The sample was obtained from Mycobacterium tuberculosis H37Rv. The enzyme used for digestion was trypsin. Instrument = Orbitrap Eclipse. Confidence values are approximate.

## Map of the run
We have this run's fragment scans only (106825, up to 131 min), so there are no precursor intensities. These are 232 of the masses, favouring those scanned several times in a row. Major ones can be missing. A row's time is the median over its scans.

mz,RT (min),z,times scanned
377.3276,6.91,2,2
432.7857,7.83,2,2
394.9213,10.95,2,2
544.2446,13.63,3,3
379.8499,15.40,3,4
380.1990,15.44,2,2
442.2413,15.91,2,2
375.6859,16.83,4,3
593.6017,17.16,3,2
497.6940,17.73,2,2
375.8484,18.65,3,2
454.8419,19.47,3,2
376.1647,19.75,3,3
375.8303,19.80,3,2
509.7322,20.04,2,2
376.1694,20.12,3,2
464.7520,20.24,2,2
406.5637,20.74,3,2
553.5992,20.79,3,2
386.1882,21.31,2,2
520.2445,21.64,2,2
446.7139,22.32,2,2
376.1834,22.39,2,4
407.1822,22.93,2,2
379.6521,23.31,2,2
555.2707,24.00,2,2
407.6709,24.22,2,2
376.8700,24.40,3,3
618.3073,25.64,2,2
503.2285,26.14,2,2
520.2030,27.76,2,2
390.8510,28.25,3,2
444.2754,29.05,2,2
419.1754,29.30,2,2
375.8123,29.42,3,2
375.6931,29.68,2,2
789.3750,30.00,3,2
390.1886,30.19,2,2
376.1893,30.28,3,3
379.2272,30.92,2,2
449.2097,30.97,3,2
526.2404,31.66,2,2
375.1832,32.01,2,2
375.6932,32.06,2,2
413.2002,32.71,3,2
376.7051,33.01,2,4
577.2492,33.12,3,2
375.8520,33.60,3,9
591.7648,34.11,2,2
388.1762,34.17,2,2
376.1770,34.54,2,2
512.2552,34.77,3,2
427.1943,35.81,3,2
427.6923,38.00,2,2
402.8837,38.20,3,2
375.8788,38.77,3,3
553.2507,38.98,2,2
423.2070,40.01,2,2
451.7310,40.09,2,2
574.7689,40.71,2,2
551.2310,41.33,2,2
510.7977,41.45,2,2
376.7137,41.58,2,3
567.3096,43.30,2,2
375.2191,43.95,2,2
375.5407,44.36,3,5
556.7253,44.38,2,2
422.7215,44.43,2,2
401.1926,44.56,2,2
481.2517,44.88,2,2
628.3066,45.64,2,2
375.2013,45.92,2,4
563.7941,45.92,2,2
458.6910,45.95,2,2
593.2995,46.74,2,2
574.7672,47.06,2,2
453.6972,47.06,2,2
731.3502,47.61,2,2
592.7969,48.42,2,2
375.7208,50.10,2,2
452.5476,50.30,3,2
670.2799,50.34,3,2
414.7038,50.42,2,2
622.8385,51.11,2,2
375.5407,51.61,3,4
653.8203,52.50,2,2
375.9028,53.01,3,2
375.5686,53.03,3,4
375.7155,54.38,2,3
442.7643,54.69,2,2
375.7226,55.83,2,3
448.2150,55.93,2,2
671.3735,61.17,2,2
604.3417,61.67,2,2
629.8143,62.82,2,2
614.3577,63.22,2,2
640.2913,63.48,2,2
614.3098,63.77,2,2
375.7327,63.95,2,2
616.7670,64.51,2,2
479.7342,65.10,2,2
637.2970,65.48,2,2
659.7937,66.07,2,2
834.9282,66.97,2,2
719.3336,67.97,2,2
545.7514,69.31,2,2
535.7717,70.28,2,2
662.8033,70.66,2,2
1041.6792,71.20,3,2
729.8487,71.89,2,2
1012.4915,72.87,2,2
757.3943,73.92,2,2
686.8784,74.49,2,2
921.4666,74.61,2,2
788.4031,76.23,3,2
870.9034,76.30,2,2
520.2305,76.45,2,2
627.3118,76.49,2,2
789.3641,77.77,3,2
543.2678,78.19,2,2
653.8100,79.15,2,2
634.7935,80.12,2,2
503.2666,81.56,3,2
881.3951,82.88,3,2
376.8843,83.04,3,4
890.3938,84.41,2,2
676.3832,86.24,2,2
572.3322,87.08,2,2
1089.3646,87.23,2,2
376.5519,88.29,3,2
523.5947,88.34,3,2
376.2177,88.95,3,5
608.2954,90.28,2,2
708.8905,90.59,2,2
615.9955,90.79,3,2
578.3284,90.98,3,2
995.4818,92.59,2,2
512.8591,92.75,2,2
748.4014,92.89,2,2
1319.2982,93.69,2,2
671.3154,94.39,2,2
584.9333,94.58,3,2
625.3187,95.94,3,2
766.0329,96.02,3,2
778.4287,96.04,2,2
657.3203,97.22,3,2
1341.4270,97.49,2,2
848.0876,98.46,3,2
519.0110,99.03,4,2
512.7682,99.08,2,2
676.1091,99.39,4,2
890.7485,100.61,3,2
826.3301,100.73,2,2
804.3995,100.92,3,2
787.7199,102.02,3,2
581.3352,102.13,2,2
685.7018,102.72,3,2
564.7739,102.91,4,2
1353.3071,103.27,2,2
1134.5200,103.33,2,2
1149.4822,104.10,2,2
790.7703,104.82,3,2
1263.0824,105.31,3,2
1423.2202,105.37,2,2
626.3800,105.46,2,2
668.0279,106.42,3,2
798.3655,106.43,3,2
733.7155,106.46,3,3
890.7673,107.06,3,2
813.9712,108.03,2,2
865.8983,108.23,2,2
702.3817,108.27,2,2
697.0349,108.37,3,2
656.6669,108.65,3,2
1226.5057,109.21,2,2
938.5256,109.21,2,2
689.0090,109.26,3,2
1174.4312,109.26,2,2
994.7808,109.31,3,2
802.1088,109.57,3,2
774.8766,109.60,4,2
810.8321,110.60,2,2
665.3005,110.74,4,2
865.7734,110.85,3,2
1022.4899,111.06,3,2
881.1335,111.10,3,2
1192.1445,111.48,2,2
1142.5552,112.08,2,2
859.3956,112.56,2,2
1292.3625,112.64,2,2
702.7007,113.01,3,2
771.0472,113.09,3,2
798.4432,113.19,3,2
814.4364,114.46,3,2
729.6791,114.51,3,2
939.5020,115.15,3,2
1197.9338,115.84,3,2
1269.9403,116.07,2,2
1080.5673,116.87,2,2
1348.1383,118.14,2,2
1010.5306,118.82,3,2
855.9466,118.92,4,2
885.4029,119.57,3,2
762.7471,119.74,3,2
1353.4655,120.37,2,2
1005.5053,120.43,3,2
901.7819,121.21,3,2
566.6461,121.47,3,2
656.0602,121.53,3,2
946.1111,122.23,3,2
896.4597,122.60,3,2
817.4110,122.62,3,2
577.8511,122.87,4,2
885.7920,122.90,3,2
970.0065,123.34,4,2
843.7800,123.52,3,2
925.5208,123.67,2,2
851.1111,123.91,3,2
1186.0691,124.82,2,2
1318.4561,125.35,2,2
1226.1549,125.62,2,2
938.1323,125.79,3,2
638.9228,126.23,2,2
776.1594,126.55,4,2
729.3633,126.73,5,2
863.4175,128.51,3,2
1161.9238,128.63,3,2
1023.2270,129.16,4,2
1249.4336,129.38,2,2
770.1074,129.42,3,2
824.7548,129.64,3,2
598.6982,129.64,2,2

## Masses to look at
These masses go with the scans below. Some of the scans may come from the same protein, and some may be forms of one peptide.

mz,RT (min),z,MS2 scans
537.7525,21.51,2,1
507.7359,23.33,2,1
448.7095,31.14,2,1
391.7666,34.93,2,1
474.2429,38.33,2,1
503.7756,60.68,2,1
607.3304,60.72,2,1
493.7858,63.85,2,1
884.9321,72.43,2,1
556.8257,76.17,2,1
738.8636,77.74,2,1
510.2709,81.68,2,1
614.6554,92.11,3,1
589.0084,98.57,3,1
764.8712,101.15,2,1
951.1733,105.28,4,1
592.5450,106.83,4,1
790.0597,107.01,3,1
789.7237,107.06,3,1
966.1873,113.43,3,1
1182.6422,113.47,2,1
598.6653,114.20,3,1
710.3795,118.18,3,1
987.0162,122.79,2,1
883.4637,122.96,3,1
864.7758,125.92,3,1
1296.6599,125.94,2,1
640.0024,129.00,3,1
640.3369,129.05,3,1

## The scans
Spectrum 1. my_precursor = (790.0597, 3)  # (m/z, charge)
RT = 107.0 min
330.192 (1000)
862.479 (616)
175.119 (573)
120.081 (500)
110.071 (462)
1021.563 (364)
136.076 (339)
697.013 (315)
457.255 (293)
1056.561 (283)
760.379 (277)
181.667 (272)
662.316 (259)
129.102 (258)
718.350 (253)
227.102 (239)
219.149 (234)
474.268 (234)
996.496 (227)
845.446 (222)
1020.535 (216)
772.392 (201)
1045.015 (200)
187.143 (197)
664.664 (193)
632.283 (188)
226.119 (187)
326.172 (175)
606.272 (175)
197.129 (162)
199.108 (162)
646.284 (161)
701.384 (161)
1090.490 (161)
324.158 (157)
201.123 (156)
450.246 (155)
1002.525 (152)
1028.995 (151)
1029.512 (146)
Proposed peptide: LTPPEVFHM(ox)NEGHAGFLGIER isolated at M+1
Assignment confidence: 0.60
Marked peaks:
110.071,imm. H
120.081,imm. F
175.119,y1
187.143,a2
197.129,b2-18
324.158,int. PPE
326.172,int. PEV
474.268,y4
718.350,y19^3+
845.446,y8-17
862.479,y8
1056.561,y10

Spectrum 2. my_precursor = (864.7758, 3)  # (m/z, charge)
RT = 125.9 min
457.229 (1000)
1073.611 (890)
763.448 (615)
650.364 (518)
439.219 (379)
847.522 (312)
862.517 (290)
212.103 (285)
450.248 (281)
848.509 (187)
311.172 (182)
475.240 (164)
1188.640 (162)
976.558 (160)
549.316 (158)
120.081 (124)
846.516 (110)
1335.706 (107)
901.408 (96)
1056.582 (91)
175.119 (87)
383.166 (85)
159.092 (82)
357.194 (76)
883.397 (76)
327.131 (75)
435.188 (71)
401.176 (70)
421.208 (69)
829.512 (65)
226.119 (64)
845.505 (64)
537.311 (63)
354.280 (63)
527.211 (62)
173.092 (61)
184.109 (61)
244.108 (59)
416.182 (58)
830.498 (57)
Proposed peptide: GATDAELGWIATAFDPNVLTVGFAR
Assignment confidence: 0.99
Marked peaks:
120.081,imm. F
159.092,imm. W
173.092,int. AT
175.119,y1
212.103,b3-18
244.108,int. GW
311.172,int. PNV
327.131,b4-18
357.194,int. LGW
416.182,b5
435.188,int. TAFD
450.248,y4
527.211,b6-18
537.311,y10^2+
549.316,y5
650.364,y6
763.448,y7
862.517,y8
883.397,b9-18
901.408,b9
976.558,y9
1056.582,y10-17
1073.611,y10
1188.640,y11
1335.706,y12

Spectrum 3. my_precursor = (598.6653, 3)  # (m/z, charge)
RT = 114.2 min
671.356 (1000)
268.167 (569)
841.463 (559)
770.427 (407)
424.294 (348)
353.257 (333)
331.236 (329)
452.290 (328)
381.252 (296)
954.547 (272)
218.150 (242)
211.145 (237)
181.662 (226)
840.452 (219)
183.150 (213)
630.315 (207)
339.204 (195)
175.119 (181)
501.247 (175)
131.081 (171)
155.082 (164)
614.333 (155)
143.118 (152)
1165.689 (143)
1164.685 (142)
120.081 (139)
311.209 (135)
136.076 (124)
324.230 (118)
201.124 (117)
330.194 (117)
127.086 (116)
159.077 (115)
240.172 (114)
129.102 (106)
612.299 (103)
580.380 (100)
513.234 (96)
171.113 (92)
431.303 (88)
Proposed peptide: SASDLGVPLIAVGLYYR
Assignment confidence: 0.99
Marked peaks:
131.081,a2
136.076,imm. Y
143.118,int. LG-28
159.077,b2
171.113,int. LG
175.119,y1
183.150,int. PL-28
211.145,int. PL
324.230,int. PLI
501.247,y3
513.234,b6-18
612.299,b7-18
614.333,y4
630.315,b7
671.356,y5
770.427,y6
840.452,b9
841.463,y7
954.547,y8
1164.685,y10
1165.689,y10 iso1

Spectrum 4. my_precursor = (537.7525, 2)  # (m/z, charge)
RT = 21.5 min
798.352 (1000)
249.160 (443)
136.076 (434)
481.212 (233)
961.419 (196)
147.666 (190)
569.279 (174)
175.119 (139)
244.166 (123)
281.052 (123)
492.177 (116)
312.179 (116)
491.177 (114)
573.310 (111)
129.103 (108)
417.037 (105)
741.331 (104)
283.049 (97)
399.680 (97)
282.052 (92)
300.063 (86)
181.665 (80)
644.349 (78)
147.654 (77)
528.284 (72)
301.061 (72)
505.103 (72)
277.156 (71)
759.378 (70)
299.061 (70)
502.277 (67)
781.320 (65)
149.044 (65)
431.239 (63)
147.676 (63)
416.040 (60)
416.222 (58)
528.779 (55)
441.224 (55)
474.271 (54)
Proposed peptide: LYGGDQEHR
Assignment confidence: 0.99
Marked peaks:
136.076,imm. Y
175.119,y1
249.160,a2
277.156,b2
312.179,y2
399.680,y7^2+
441.224,y3
481.212,y8^2+
569.279,y4
741.331,y6
781.320,y7-17
798.352,y7
961.419,y8

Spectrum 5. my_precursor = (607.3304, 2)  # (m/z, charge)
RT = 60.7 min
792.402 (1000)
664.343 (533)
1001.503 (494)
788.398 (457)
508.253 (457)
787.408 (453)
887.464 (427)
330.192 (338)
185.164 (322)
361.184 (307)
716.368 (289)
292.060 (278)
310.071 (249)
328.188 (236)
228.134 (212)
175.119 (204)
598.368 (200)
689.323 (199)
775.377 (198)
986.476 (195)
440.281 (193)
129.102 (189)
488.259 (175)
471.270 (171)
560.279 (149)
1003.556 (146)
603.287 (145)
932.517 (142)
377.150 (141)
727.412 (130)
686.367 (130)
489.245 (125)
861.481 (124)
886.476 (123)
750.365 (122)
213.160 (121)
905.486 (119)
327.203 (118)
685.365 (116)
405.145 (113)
Proposed peptide: GVAVVVEAGAGER
Assignment confidence: 0.99
Marked peaks:
129.102,a2
175.119,y1
228.134,b3
327.203,b4
361.184,y3
489.245,y5
560.279,y6
689.323,y7
788.398,y8
887.464,y9
Likely also present: LVDVALDNGAAR [z=2] - b2 213.160, b3 328.188, y5 488.259, y6 603.287, y7 716.368, y8 787.408, y9 886.476, y10 1001.503

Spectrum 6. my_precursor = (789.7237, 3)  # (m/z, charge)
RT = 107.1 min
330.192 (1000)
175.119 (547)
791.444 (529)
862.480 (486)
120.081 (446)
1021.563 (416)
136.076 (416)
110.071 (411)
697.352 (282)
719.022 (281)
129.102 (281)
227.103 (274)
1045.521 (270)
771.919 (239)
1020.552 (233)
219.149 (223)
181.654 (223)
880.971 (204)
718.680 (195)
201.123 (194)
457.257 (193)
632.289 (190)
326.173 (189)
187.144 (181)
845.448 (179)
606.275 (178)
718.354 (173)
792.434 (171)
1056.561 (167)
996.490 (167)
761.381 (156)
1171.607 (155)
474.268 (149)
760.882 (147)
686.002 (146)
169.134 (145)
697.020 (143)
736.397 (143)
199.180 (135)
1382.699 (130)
Proposed peptide: LTPPEVFHM(ox)NEGHAGFLGIER
Assignment confidence: 0.90
Marked peaks:
110.071,imm. H
120.081,imm. F
175.119,y1
187.144,a2
326.173,int. PEV
474.268,y4
686.002,y18^3+
791.444,y7
845.448,y8-17
862.480,y8
1056.561,y10

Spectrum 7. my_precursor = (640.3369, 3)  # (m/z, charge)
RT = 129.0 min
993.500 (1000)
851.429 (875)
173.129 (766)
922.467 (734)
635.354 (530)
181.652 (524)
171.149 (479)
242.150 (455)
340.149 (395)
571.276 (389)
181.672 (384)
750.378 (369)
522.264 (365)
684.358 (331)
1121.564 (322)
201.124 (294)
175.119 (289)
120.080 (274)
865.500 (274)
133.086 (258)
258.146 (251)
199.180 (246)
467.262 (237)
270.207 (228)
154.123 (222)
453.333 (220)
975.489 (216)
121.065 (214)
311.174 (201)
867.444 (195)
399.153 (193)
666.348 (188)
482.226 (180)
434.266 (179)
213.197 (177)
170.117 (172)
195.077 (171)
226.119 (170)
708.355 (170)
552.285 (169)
Proposed peptide: EEVAAAILQAATDLFAER isolated at M+1
Assignment confidence: 0.99
Marked peaks:
120.080,imm. F
175.119,y1
242.150,int. LQ
340.149,b3-18
482.226,b5-18
522.264,y4
552.285,y10-18^2+
571.276,b6
635.354,y5
666.348,b7-18
684.358,b7
750.378,y6
851.429,y7
922.467,y8
975.489,y9-18
993.500,y9
1121.564,y10

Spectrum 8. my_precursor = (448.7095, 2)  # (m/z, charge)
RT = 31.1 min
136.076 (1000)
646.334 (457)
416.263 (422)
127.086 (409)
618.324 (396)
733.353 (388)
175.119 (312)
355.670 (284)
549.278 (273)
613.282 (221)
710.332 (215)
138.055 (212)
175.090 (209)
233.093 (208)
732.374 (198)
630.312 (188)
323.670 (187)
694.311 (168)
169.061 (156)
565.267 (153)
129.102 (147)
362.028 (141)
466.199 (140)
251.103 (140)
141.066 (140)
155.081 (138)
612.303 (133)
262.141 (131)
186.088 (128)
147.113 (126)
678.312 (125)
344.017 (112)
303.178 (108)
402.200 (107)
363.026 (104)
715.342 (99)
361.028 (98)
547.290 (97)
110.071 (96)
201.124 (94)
Proposed peptide: YDSDLGAR
Assignment confidence: 0.99
Marked peaks:
136.076,imm. Y
175.119,y1
251.103,a2
303.178,y3
416.263,y4
618.324,y6
715.342,y7-18
733.353,y7

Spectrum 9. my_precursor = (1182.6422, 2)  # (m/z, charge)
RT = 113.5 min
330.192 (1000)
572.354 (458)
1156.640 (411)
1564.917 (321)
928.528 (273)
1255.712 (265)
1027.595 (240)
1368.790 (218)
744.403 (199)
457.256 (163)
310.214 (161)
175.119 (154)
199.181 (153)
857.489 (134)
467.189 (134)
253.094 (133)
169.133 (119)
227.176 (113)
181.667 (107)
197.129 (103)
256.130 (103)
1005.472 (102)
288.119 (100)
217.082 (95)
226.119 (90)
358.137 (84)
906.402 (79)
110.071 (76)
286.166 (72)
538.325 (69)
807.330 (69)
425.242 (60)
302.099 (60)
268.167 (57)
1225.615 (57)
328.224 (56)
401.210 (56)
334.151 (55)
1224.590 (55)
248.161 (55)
Proposed peptide: LLTDANGDPVLVEVALGDNAVLR
Assignment confidence: 0.99
Marked peaks:
169.133,int. PV-28
175.119,y1
197.129,int. PV
199.181,a2
217.082,int. TD
227.176,b2
288.119,int. TDA
310.214,b3-18
328.224,b3
358.137,int. DANG
425.242,b4-18
538.325,int. PVLVE
572.354,y5
744.403,y7
857.489,y8
928.528,y9
1027.595,y10
1156.640,y11
1255.712,y12
1368.790,y13
1564.917,y15
Likely also present: HDVDPNEVVSVGDEVEALVLTK [z=2] - y2 248.161, b2 253.094, b4 467.189, b7 807.330, b8 906.402, b9 1005.472

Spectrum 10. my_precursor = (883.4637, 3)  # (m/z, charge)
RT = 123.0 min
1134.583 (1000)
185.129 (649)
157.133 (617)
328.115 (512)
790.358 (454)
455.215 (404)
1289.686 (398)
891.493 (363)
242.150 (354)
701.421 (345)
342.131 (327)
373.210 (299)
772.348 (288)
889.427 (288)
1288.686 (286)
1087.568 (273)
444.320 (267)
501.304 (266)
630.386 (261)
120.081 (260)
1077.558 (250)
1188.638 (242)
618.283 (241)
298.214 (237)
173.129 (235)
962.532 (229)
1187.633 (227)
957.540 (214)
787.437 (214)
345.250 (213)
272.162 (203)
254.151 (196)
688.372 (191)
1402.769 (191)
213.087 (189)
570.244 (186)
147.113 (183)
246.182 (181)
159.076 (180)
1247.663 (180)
Proposed peptide: ALLPDELYTAVGASIGDAW(kyn)AADVVVK
Assignment confidence: 0.90
Marked peaks:
147.113,y1
157.133,a2
159.076,int. AS
173.129,y3^2+
185.129,b2
213.087,int. PD
246.182,y2
254.151,int. TAV-18
272.162,int. TAV
298.214,b3
342.131,int. PDE
345.250,y3
444.320,y4
455.215,int. LPDE
630.386,y6
701.421,y7
891.493,y8
962.532,y9
1077.558,y10
1087.568,b10
1134.583,y11
1247.663,y12

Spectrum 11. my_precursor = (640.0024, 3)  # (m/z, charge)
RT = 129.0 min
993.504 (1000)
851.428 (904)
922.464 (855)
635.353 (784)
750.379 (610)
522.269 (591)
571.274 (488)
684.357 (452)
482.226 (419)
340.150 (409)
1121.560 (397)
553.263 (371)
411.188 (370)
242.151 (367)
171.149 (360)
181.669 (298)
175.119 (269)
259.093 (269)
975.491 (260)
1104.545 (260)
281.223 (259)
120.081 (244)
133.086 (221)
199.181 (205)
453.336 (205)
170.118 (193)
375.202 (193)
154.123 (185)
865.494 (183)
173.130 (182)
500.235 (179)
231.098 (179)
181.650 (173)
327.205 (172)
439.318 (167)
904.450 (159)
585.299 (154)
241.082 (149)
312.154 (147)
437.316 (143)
Proposed peptide: EEVAAAILQAATDLFAER
Assignment confidence: 0.99
Marked peaks:
120.081,imm. F
175.119,y1
231.098,a2
241.082,b2-18
242.151,int. LQ
259.093,b2
327.205,int. AAAI
340.150,b3-18
375.202,y3
411.188,b4-18
482.226,b5-18
500.235,b5
522.269,y4
553.263,b6-18
571.274,b6
635.353,y5
684.357,b7
750.379,y6
851.428,y7
904.450,y8-18
922.464,y8
975.491,y9-18
993.504,y9
1121.560,y10

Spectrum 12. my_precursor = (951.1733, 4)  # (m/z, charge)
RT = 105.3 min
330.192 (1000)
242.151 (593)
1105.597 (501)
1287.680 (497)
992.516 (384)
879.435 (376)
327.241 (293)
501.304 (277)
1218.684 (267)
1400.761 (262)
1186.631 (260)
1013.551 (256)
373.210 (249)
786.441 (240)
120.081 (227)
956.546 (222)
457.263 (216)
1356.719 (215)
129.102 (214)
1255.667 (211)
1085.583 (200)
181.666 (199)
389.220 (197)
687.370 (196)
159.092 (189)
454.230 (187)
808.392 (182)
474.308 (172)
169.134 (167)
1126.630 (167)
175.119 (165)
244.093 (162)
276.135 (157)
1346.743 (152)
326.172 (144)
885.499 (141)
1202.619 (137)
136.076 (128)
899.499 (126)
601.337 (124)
Proposed peptide: unknown
Part of the spectrum fits: WDATATELNNALQNLAR [z=2] - y1 175.119, y5 601.337, y8 899.499, y9 1013.551, y10 1126.630, y12 1356.719

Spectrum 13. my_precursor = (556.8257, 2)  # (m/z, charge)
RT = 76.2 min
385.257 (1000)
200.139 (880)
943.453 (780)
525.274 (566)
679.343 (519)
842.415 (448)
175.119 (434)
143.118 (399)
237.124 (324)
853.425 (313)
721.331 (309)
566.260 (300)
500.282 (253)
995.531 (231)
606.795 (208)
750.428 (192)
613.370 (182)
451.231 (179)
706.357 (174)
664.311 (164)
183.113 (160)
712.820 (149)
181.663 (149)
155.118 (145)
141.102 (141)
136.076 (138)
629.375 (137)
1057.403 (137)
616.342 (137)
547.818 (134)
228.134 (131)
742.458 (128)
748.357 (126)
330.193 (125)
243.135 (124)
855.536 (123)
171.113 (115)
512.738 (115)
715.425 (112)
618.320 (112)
Proposed peptide: QEILAGIGGVR
Assignment confidence: 0.90
Marked peaks:
175.119,y1
547.818,parent-18^2+
629.375,y7
742.458,y8
855.536,y9
Likely also present: NINDGC(cam)GSTHLDPLR [z=3] - b2 228.134, y3 385.257, y4 500.282, y5 613.370, y6 750.428, y9 995.531

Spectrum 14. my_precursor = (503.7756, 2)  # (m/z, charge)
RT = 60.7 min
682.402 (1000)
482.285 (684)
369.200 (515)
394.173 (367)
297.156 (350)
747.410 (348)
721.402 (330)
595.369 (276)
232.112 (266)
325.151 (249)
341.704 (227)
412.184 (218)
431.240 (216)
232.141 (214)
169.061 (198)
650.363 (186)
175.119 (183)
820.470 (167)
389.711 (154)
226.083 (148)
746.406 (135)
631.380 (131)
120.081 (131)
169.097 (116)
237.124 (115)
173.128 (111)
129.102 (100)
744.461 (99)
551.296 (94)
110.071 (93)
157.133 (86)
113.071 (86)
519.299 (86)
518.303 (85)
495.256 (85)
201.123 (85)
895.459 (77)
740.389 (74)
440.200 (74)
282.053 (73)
Proposed peptide: AN(-nh3)GVSLLHGR
Assignment confidence: 0.75
Marked peaks:
110.071,imm. H
169.061,b2
173.128,int. SL-28
175.119,y1
201.123,int. SL
226.083,b3
232.141,y2
297.156,a4
325.151,b4
341.704,y6^2+
369.200,y3
394.173,b5-18
412.184,b5
482.285,y4
595.369,y5
682.402,y6

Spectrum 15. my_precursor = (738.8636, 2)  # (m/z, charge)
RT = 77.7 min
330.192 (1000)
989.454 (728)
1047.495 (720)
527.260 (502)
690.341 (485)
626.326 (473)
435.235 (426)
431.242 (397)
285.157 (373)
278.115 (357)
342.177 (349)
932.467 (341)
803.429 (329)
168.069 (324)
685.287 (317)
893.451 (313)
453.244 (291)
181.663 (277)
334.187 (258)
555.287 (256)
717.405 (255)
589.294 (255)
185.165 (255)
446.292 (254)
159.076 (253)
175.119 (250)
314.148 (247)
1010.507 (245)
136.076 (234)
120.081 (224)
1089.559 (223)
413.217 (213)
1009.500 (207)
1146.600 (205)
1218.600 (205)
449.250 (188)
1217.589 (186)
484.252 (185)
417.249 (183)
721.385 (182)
Proposed peptide: SATGIDELTGDELR
Assignment confidence: 0.99
Marked peaks:
159.076,b2
175.119,y1
417.249,y3
589.294,y5
690.341,y6
803.429,y7
932.467,y8
1047.495,y9
1217.589,y11
1218.600,y11 iso1

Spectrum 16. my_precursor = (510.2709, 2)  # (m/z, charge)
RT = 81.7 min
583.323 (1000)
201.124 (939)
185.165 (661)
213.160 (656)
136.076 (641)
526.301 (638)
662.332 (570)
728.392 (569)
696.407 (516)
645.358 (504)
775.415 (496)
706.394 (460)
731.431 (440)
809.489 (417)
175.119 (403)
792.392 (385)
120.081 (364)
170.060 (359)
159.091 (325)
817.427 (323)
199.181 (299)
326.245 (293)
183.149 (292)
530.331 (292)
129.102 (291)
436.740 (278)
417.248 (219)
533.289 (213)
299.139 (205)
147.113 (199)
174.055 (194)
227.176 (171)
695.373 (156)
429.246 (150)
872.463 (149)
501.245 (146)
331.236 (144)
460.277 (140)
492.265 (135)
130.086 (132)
Proposed peptide: FPLEMVQR
Assignment confidence: 0.99
Marked peaks:
120.081,imm. F
175.119,y1
436.740,y7^2+
533.289,y4
662.332,y5
775.415,y6
872.463,y7

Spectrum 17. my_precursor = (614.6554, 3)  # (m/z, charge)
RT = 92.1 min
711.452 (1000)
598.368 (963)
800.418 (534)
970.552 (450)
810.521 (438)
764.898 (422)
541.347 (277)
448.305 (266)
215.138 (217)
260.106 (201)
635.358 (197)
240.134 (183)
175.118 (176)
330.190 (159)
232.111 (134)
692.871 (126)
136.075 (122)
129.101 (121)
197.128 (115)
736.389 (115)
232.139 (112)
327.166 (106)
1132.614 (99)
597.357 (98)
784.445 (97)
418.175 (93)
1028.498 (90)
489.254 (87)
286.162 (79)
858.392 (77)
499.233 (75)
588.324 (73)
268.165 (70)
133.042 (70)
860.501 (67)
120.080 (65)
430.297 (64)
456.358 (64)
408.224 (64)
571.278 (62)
Proposed peptide: ELAGSDSLREPVVWQR
Assignment confidence: 0.99
Marked peaks:
175.118,y1
215.138,a2
489.254,y3
588.324,y4
635.358,y10^2+
692.871,y11^2+
736.389,y12^2+
764.898,y13^2+
784.445,y6
800.418,y14^2+
Likely also present: ASVC(cam)VLGPLVGR [z=2] - y2 232.139, b4 418.175, y5 541.347, y6 598.368, y7 711.452, y8 810.521, y9 970.552

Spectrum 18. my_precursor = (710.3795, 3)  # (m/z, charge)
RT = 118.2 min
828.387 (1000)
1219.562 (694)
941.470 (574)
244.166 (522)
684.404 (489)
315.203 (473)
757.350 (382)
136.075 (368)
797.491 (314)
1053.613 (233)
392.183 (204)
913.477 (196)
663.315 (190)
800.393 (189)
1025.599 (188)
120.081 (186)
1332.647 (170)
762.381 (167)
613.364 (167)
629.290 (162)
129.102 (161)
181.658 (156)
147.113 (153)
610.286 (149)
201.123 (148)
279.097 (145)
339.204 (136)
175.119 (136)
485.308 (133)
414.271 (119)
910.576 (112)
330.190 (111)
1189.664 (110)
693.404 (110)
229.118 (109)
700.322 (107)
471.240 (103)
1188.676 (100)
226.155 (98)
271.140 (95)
Proposed peptide: RDDLEAGALYDLLAQAVAPK
Assignment confidence: 0.99
Marked peaks:
129.102,y1-18
136.075,imm. Y
147.113,y1
201.123,int. DL-28
226.155,y2-18
229.118,int. DL
244.166,y2
271.140,int. AQA
279.097,int. YD
315.203,y3
339.204,int. AVAP
392.183,int. LYD
414.271,y4
471.240,b9^2+
485.308,y5
610.286,b11^2+
613.364,y6
629.290,b5
684.404,y7
700.322,b6
757.350,b7
797.491,y8
800.393,a8
828.387,b8
910.576,y9
913.477,a9
941.470,b9
1025.599,y10
1188.676,y11
1219.562,b11
1332.647,b12

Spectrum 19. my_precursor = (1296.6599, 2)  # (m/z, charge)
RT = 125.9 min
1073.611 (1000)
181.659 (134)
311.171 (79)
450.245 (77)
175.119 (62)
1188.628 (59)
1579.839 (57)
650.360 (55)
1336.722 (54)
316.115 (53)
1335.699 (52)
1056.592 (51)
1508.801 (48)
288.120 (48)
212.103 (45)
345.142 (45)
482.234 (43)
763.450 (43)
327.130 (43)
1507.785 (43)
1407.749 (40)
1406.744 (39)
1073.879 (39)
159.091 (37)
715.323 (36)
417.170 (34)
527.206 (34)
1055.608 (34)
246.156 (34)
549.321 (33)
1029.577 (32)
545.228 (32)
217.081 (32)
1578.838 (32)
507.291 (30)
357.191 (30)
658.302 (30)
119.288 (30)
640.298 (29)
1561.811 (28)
The same neutral mass as scan 2, in a different charge state and at about the same time. The peaks in common include that scan's y1, y4, y5, y6, y7, y10, y11 and y12.
Proposed peptide: GATDAELGWIATAFDPNVLTVGFAR
Assignment confidence: 0.99
Marked peaks:
159.091,imm. W
175.119,y1
212.103,b3-18
217.081,int. TD
246.156,y2
288.120,int. ATD
311.171,int. PNV
316.115,int. DAE
327.130,b4-18
345.142,b4
357.191,int. LGW
450.245,y4
527.206,b6-18
545.228,b6
549.321,y5
640.298,b7-18
650.360,y6
658.302,b7
715.323,b8
763.450,y7
1055.608,y10-18
1056.592,y10-17
1073.611,y10
1188.628,y11
1335.699,y12
1406.744,y13
1407.749,y13 iso1
1507.785,y14
1508.801,y14 iso1
1561.811,y15-17
1578.838,y15
1579.839,y15 iso1

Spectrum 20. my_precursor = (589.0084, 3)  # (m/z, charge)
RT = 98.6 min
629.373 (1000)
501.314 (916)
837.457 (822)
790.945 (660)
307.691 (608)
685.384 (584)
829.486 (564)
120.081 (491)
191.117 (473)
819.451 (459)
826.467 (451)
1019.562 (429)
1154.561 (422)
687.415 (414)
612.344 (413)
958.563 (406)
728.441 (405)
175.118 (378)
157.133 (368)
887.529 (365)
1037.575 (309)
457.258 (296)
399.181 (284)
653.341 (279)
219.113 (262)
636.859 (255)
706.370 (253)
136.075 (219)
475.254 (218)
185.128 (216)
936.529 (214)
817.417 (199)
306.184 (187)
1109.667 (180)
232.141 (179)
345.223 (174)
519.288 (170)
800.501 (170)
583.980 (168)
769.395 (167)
Proposed peptide: LAGLRPNDVTVQGVLGR
Assignment confidence: 0.99
Marked peaks:
157.133,a2
175.118,y1
185.128,b2
232.141,y2
345.223,y3
501.314,y5
519.288,b10^2+
612.344,y6-17
629.373,y6
728.441,y7
790.945,y15^2+
819.451,b8-18
826.467,y16^2+
829.486,y8
837.457,b8
936.529,b9
1019.562,b10-18
1037.575,b10

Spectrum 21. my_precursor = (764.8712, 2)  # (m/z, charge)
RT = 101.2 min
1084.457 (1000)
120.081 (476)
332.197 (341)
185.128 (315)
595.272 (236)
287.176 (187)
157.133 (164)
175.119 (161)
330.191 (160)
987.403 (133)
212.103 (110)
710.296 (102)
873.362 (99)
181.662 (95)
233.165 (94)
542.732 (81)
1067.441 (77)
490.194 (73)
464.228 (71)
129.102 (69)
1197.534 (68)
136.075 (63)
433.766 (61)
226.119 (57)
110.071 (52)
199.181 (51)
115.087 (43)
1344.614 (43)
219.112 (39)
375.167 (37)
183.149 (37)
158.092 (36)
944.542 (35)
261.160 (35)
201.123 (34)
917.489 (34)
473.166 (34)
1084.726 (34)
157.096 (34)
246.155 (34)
Proposed peptide: IAFLPNYDMSMAR
Assignment confidence: 0.99
Marked peaks:
120.081,imm. F
136.075,imm. Y
157.133,a2
158.092,y1-17
175.119,y1
185.128,b2
212.103,int. PN
219.112,int. AF
233.165,int. FL-28
246.155,y2
261.160,int. FL
332.197,b3
375.167,int. PNY
464.228,y4
490.194,int. PNYD
542.732,y9^2+
595.272,y5
710.296,y6
873.362,y7
987.403,y8
1067.441,y9-17
1084.457,y9
1197.534,y10
1344.614,y11

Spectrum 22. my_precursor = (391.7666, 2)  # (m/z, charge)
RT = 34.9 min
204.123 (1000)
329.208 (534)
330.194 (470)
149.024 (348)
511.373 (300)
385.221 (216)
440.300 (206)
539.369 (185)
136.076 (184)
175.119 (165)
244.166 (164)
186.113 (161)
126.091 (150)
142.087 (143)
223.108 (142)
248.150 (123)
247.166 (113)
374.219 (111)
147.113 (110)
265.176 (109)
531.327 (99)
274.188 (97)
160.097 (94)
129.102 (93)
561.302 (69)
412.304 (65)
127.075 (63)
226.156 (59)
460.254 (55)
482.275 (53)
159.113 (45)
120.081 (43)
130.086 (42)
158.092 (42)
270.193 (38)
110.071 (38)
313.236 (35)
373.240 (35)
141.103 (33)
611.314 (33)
Proposed peptide: RVALVPK
Assignment confidence: 0.90
Marked peaks:
129.102,y1-18
130.086,y1-17
147.113,y1
226.156,y2-18
244.166,y2
412.304,a4
440.300,b4
511.373,a5
539.369,b5
Likely also present: RIDPETGEVR [z=3] - y1 175.119, b2 270.193, y2 274.188, b3 385.221, y4 460.254, b4 482.275, y5 561.302, b5 611.314

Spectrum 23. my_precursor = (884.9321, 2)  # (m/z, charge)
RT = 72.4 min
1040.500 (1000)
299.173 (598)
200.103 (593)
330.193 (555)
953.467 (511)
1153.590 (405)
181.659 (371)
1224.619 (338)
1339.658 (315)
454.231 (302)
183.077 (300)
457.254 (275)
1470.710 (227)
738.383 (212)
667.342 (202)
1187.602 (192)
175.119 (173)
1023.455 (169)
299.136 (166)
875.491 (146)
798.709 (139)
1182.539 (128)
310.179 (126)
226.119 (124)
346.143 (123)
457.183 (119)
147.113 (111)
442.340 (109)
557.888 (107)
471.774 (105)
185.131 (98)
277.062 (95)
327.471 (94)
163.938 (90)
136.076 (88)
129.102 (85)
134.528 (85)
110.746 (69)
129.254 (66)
Proposed peptide: AQVMDALSSQANVSGYK
Assignment confidence: 0.99
Marked peaks:
129.102,y1-18
136.076,imm. Y
147.113,y1
183.077,b2-17
185.131,int. AL
200.103,b2
299.173,b3
310.179,y2
346.143,int. VMD
454.231,y4
667.342,y6
738.383,y7
953.467,y9
1040.500,y10
1153.590,y11
1224.619,y12
1339.658,y13
1470.710,y14

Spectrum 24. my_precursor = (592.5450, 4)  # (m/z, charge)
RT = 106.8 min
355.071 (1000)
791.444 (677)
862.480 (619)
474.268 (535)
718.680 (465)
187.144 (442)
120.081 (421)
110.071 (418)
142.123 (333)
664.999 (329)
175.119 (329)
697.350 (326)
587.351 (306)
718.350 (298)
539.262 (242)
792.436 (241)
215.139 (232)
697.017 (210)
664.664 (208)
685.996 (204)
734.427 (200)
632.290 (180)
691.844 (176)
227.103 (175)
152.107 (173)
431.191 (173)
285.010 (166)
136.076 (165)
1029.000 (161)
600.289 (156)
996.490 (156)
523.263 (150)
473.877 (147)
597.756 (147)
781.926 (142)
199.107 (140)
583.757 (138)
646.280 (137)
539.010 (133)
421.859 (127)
The same neutral mass as scan 6, in a different charge state and at about the same time. The peaks in common include that scan's y1, y4, y7, y8 and y18^3+.
Proposed peptide: LTPPEVFHM(ox)NEGHAGFLGIER
Assignment confidence: 0.90
Marked peaks:
110.071,imm. H
120.081,imm. F
175.119,y1
187.144,a2
199.107,int. TP
215.139,b2
227.103,int. PE
474.268,y4
539.010,y19^4+
539.262,y19^4+ iso1
587.351,y5
685.996,y18^3+
718.350,y19^3+
718.680,y19^3+ iso1
734.427,y6
791.444,y7
862.480,y8

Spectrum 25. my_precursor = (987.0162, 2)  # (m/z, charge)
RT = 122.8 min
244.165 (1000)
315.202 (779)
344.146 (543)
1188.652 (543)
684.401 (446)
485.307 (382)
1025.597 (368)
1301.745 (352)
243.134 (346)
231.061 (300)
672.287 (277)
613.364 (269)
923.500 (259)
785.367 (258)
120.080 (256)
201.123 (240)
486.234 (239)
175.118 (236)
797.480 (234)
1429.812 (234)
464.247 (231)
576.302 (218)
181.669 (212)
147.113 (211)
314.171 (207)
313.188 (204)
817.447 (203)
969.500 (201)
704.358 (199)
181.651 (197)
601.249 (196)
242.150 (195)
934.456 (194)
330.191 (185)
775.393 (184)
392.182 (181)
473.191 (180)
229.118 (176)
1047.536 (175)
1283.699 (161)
Against scan 18, this peptide measures about 156.10 Da lighter. Recurring here: scan 18's y2, y3, y5, y6, y7, y8, y10 and y11. Moved by the same mass: scan 18's b5 to 473.191 (b4 here), b7 to 601.249 (b6 here), b8 to 672.287 (b7 here), b9 to 785.367 (b8 here).
Proposed peptide: DDLEAGALYDLLAQAVAPK
Assignment confidence: 0.99
Marked peaks:
147.113,y1
201.123,int. DL-28
229.118,int. DL
231.061,b2
242.150,int. GAL
243.134,int. LE
244.165,y2
313.188,int. LAQ
314.171,int. LEA
315.202,y3
344.146,b3
392.182,int. LYD
473.191,b4
485.307,y5
601.249,b6
613.364,y6
672.287,b7
684.401,y7
785.367,b8
797.480,y8
1025.597,y10
1188.652,y11
1301.745,y12
1429.812,y14

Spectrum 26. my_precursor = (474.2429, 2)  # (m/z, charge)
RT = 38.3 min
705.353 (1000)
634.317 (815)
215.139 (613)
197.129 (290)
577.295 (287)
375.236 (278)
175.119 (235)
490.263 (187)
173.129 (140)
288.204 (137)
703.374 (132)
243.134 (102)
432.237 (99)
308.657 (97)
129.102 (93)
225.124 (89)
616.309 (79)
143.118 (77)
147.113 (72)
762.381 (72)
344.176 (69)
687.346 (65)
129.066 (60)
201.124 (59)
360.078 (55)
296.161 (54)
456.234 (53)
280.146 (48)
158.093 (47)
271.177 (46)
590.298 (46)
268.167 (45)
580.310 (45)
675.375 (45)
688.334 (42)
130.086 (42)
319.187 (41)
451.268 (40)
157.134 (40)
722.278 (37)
Proposed peptide: ELAGSDSLR
Assignment confidence: 0.99
Marked peaks:
129.066,int. AG
158.093,y1-17
173.129,int. SL-28
175.119,y1
201.124,int. SL
215.139,a2
225.124,b2-18
243.134,b2
271.177,y2-17
280.146,y5-18^2+
288.204,y2
296.161,b3-18
308.657,y6-18^2+
344.176,y7-18^2+
375.236,y3
490.263,y4
577.295,y5
616.309,y6-18
634.317,y6
687.346,y7-18
688.334,y7-17
705.353,y7

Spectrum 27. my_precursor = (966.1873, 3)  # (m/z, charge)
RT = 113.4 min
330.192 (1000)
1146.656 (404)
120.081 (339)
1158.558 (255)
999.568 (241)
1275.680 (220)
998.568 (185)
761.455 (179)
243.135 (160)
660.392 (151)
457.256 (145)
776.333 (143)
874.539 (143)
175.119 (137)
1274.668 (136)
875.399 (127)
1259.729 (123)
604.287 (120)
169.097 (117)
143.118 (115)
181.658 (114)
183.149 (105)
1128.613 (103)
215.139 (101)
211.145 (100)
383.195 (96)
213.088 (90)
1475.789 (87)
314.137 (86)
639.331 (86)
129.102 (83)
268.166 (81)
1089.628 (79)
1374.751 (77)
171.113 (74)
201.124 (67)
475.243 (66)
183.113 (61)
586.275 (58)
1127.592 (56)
Proposed peptide: IEIADVDSTGLPDTPLLGSQLTLTATVR
Assignment confidence: 0.90
Marked peaks:
175.119,y1
215.139,a2
243.135,b2
268.166,int. GLP
314.137,int. PDT
383.195,int. GLPD
761.455,y7
874.539,y8
1089.628,y10
1128.613,y22^2+
1146.656,y11
1259.729,y12

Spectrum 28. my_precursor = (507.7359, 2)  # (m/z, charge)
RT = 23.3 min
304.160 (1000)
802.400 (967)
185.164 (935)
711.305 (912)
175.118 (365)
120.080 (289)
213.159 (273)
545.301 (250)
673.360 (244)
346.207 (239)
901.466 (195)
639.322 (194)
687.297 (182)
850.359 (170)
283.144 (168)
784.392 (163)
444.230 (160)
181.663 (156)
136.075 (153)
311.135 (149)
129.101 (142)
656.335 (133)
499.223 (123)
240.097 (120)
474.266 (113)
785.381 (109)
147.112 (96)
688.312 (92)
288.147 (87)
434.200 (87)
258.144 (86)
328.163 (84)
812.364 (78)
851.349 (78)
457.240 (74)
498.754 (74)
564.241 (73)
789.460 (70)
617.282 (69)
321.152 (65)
Proposed peptide: FYERDER
Assignment confidence: 0.98
Marked peaks:
120.080,imm. F
136.075,imm. Y
175.118,y1
283.144,a2
288.147,y4^2+
304.160,y2
311.135,b2
434.200,y6^2+
499.223,parent-17^2+
564.241,int. YERD
687.297,y5-17
711.305,b5
850.359,y6-17
Likely also present: LVEQAQAQK [z=2] - y1 147.112, b2 213.159, y3 346.207, y4 474.266, y5 545.301, y6 673.360, y7 802.400, y8 901.466

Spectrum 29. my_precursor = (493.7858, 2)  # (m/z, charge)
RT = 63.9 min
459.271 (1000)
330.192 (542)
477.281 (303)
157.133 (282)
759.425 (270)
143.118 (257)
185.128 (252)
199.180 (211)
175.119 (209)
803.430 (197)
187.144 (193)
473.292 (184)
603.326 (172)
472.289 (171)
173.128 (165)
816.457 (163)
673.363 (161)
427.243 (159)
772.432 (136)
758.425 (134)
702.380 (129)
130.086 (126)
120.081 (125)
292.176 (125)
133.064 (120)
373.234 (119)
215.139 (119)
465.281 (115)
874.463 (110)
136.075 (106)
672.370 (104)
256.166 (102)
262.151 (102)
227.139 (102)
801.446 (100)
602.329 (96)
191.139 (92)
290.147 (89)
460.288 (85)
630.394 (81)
Proposed peptide: GIADAVTIAR
Assignment confidence: 0.90
Lower-ranked matches: TLVAGVVDGR 0.05
More than one peptide fits the precursor and some of the fragments.
Marked peaks under the best match:
143.118,a2
175.119,y1
460.288,y4
630.394,y6
816.457,y8

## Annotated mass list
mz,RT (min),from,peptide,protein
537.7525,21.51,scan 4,LYGGDQEHR,glgP
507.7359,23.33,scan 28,FYERDER,glgP
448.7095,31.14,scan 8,YDSDLGAR,Rv3405c
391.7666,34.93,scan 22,RVALVPK,pntAa
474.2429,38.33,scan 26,ELAGSDSLR,glgP
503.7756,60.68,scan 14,AN(-nh3)GVSLLHGR (uncertain),"glgP, if the peptide is right"
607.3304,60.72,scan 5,GVAVVVEAGAGER,pntAa
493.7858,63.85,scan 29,GIADAVTIAR,mbtD
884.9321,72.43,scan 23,AQVMDALSSQANVSGYK,pntAa
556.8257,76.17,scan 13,QEILAGIGGVR,glgP
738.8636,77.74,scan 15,SATGIDELTGDELR,Rv3405c
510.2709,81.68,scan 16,FPLEMVQR,glgP
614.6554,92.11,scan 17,ELAGSDSLREPVVWQR,glgP
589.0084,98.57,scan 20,LAGLRPNDVTVQGVLGR,glgP
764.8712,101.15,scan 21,IAFLPNYDMSMAR,glgP
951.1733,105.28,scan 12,unassigned,-
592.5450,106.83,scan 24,LTPPEVFHM(ox)NEGHAGFLGIER,glgP
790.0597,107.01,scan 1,LTPPEVFHM(ox)NEGHAGFLGIER isolated at M+1 (uncertain),"glgP, if the peptide is right"
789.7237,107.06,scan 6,LTPPEVFHM(ox)NEGHAGFLGIER,glgP
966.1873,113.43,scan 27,IEIADVDSTGLPDTPLLGSQLTLTATVR,glgP
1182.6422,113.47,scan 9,LLTDANGDPVLVEVALGDNAVLR,glgP
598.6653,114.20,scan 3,SASDLGVPLIAVGLYYR,glgP
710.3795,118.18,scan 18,RDDLEAGALYDLLAQAVAPK,glgP
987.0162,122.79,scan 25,DDLEAGALYDLLAQAVAPK,glgP
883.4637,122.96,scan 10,ALLPDELYTAVGASIGDAW(kyn)AADVVVK,pntAa
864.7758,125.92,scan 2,GATDAELGWIATAFDPNVLTVGFAR,glgP
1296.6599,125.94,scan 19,GATDAELGWIATAFDPNVLTVGFAR,glgP
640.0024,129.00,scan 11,EEVAAAILQAATDLFAER,Rv3405c
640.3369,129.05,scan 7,EEVAAAILQAATDLFAER isolated at M+1,Rv3405c

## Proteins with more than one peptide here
- Scans 2, 3, 4, 6, 9, 13, 16, 17, 18, 19, 20, 21, 24, 25, 26, 27 and 28: 15 peptides of Glycogen phosphorylase (glgP, P9WMW1). These scans cover residues 143-159, 189-211, 245-253, 256-266, 277-297, 335-342, 441-456, 492-516, 580-592, 658-684 and 754-798 of its 863 residues. Scans 1 and 14 may belong here too.
- Scans 5, 10, 22 and 23: 4 peptides of NAD(P) transhydrogenase subunit alpha part 1 (pntAa, P96832). These scans cover residues 23-29, 38-76 and 129-145 of its 366 residues.
- Scans 7, 8, 11 and 15: 3 peptides of HTH-type transcriptional repressor Rv3405c (Rv3405c, P9WMC3). These scans cover residues 17-34, 132-139 and 161-174 of its 188 residues.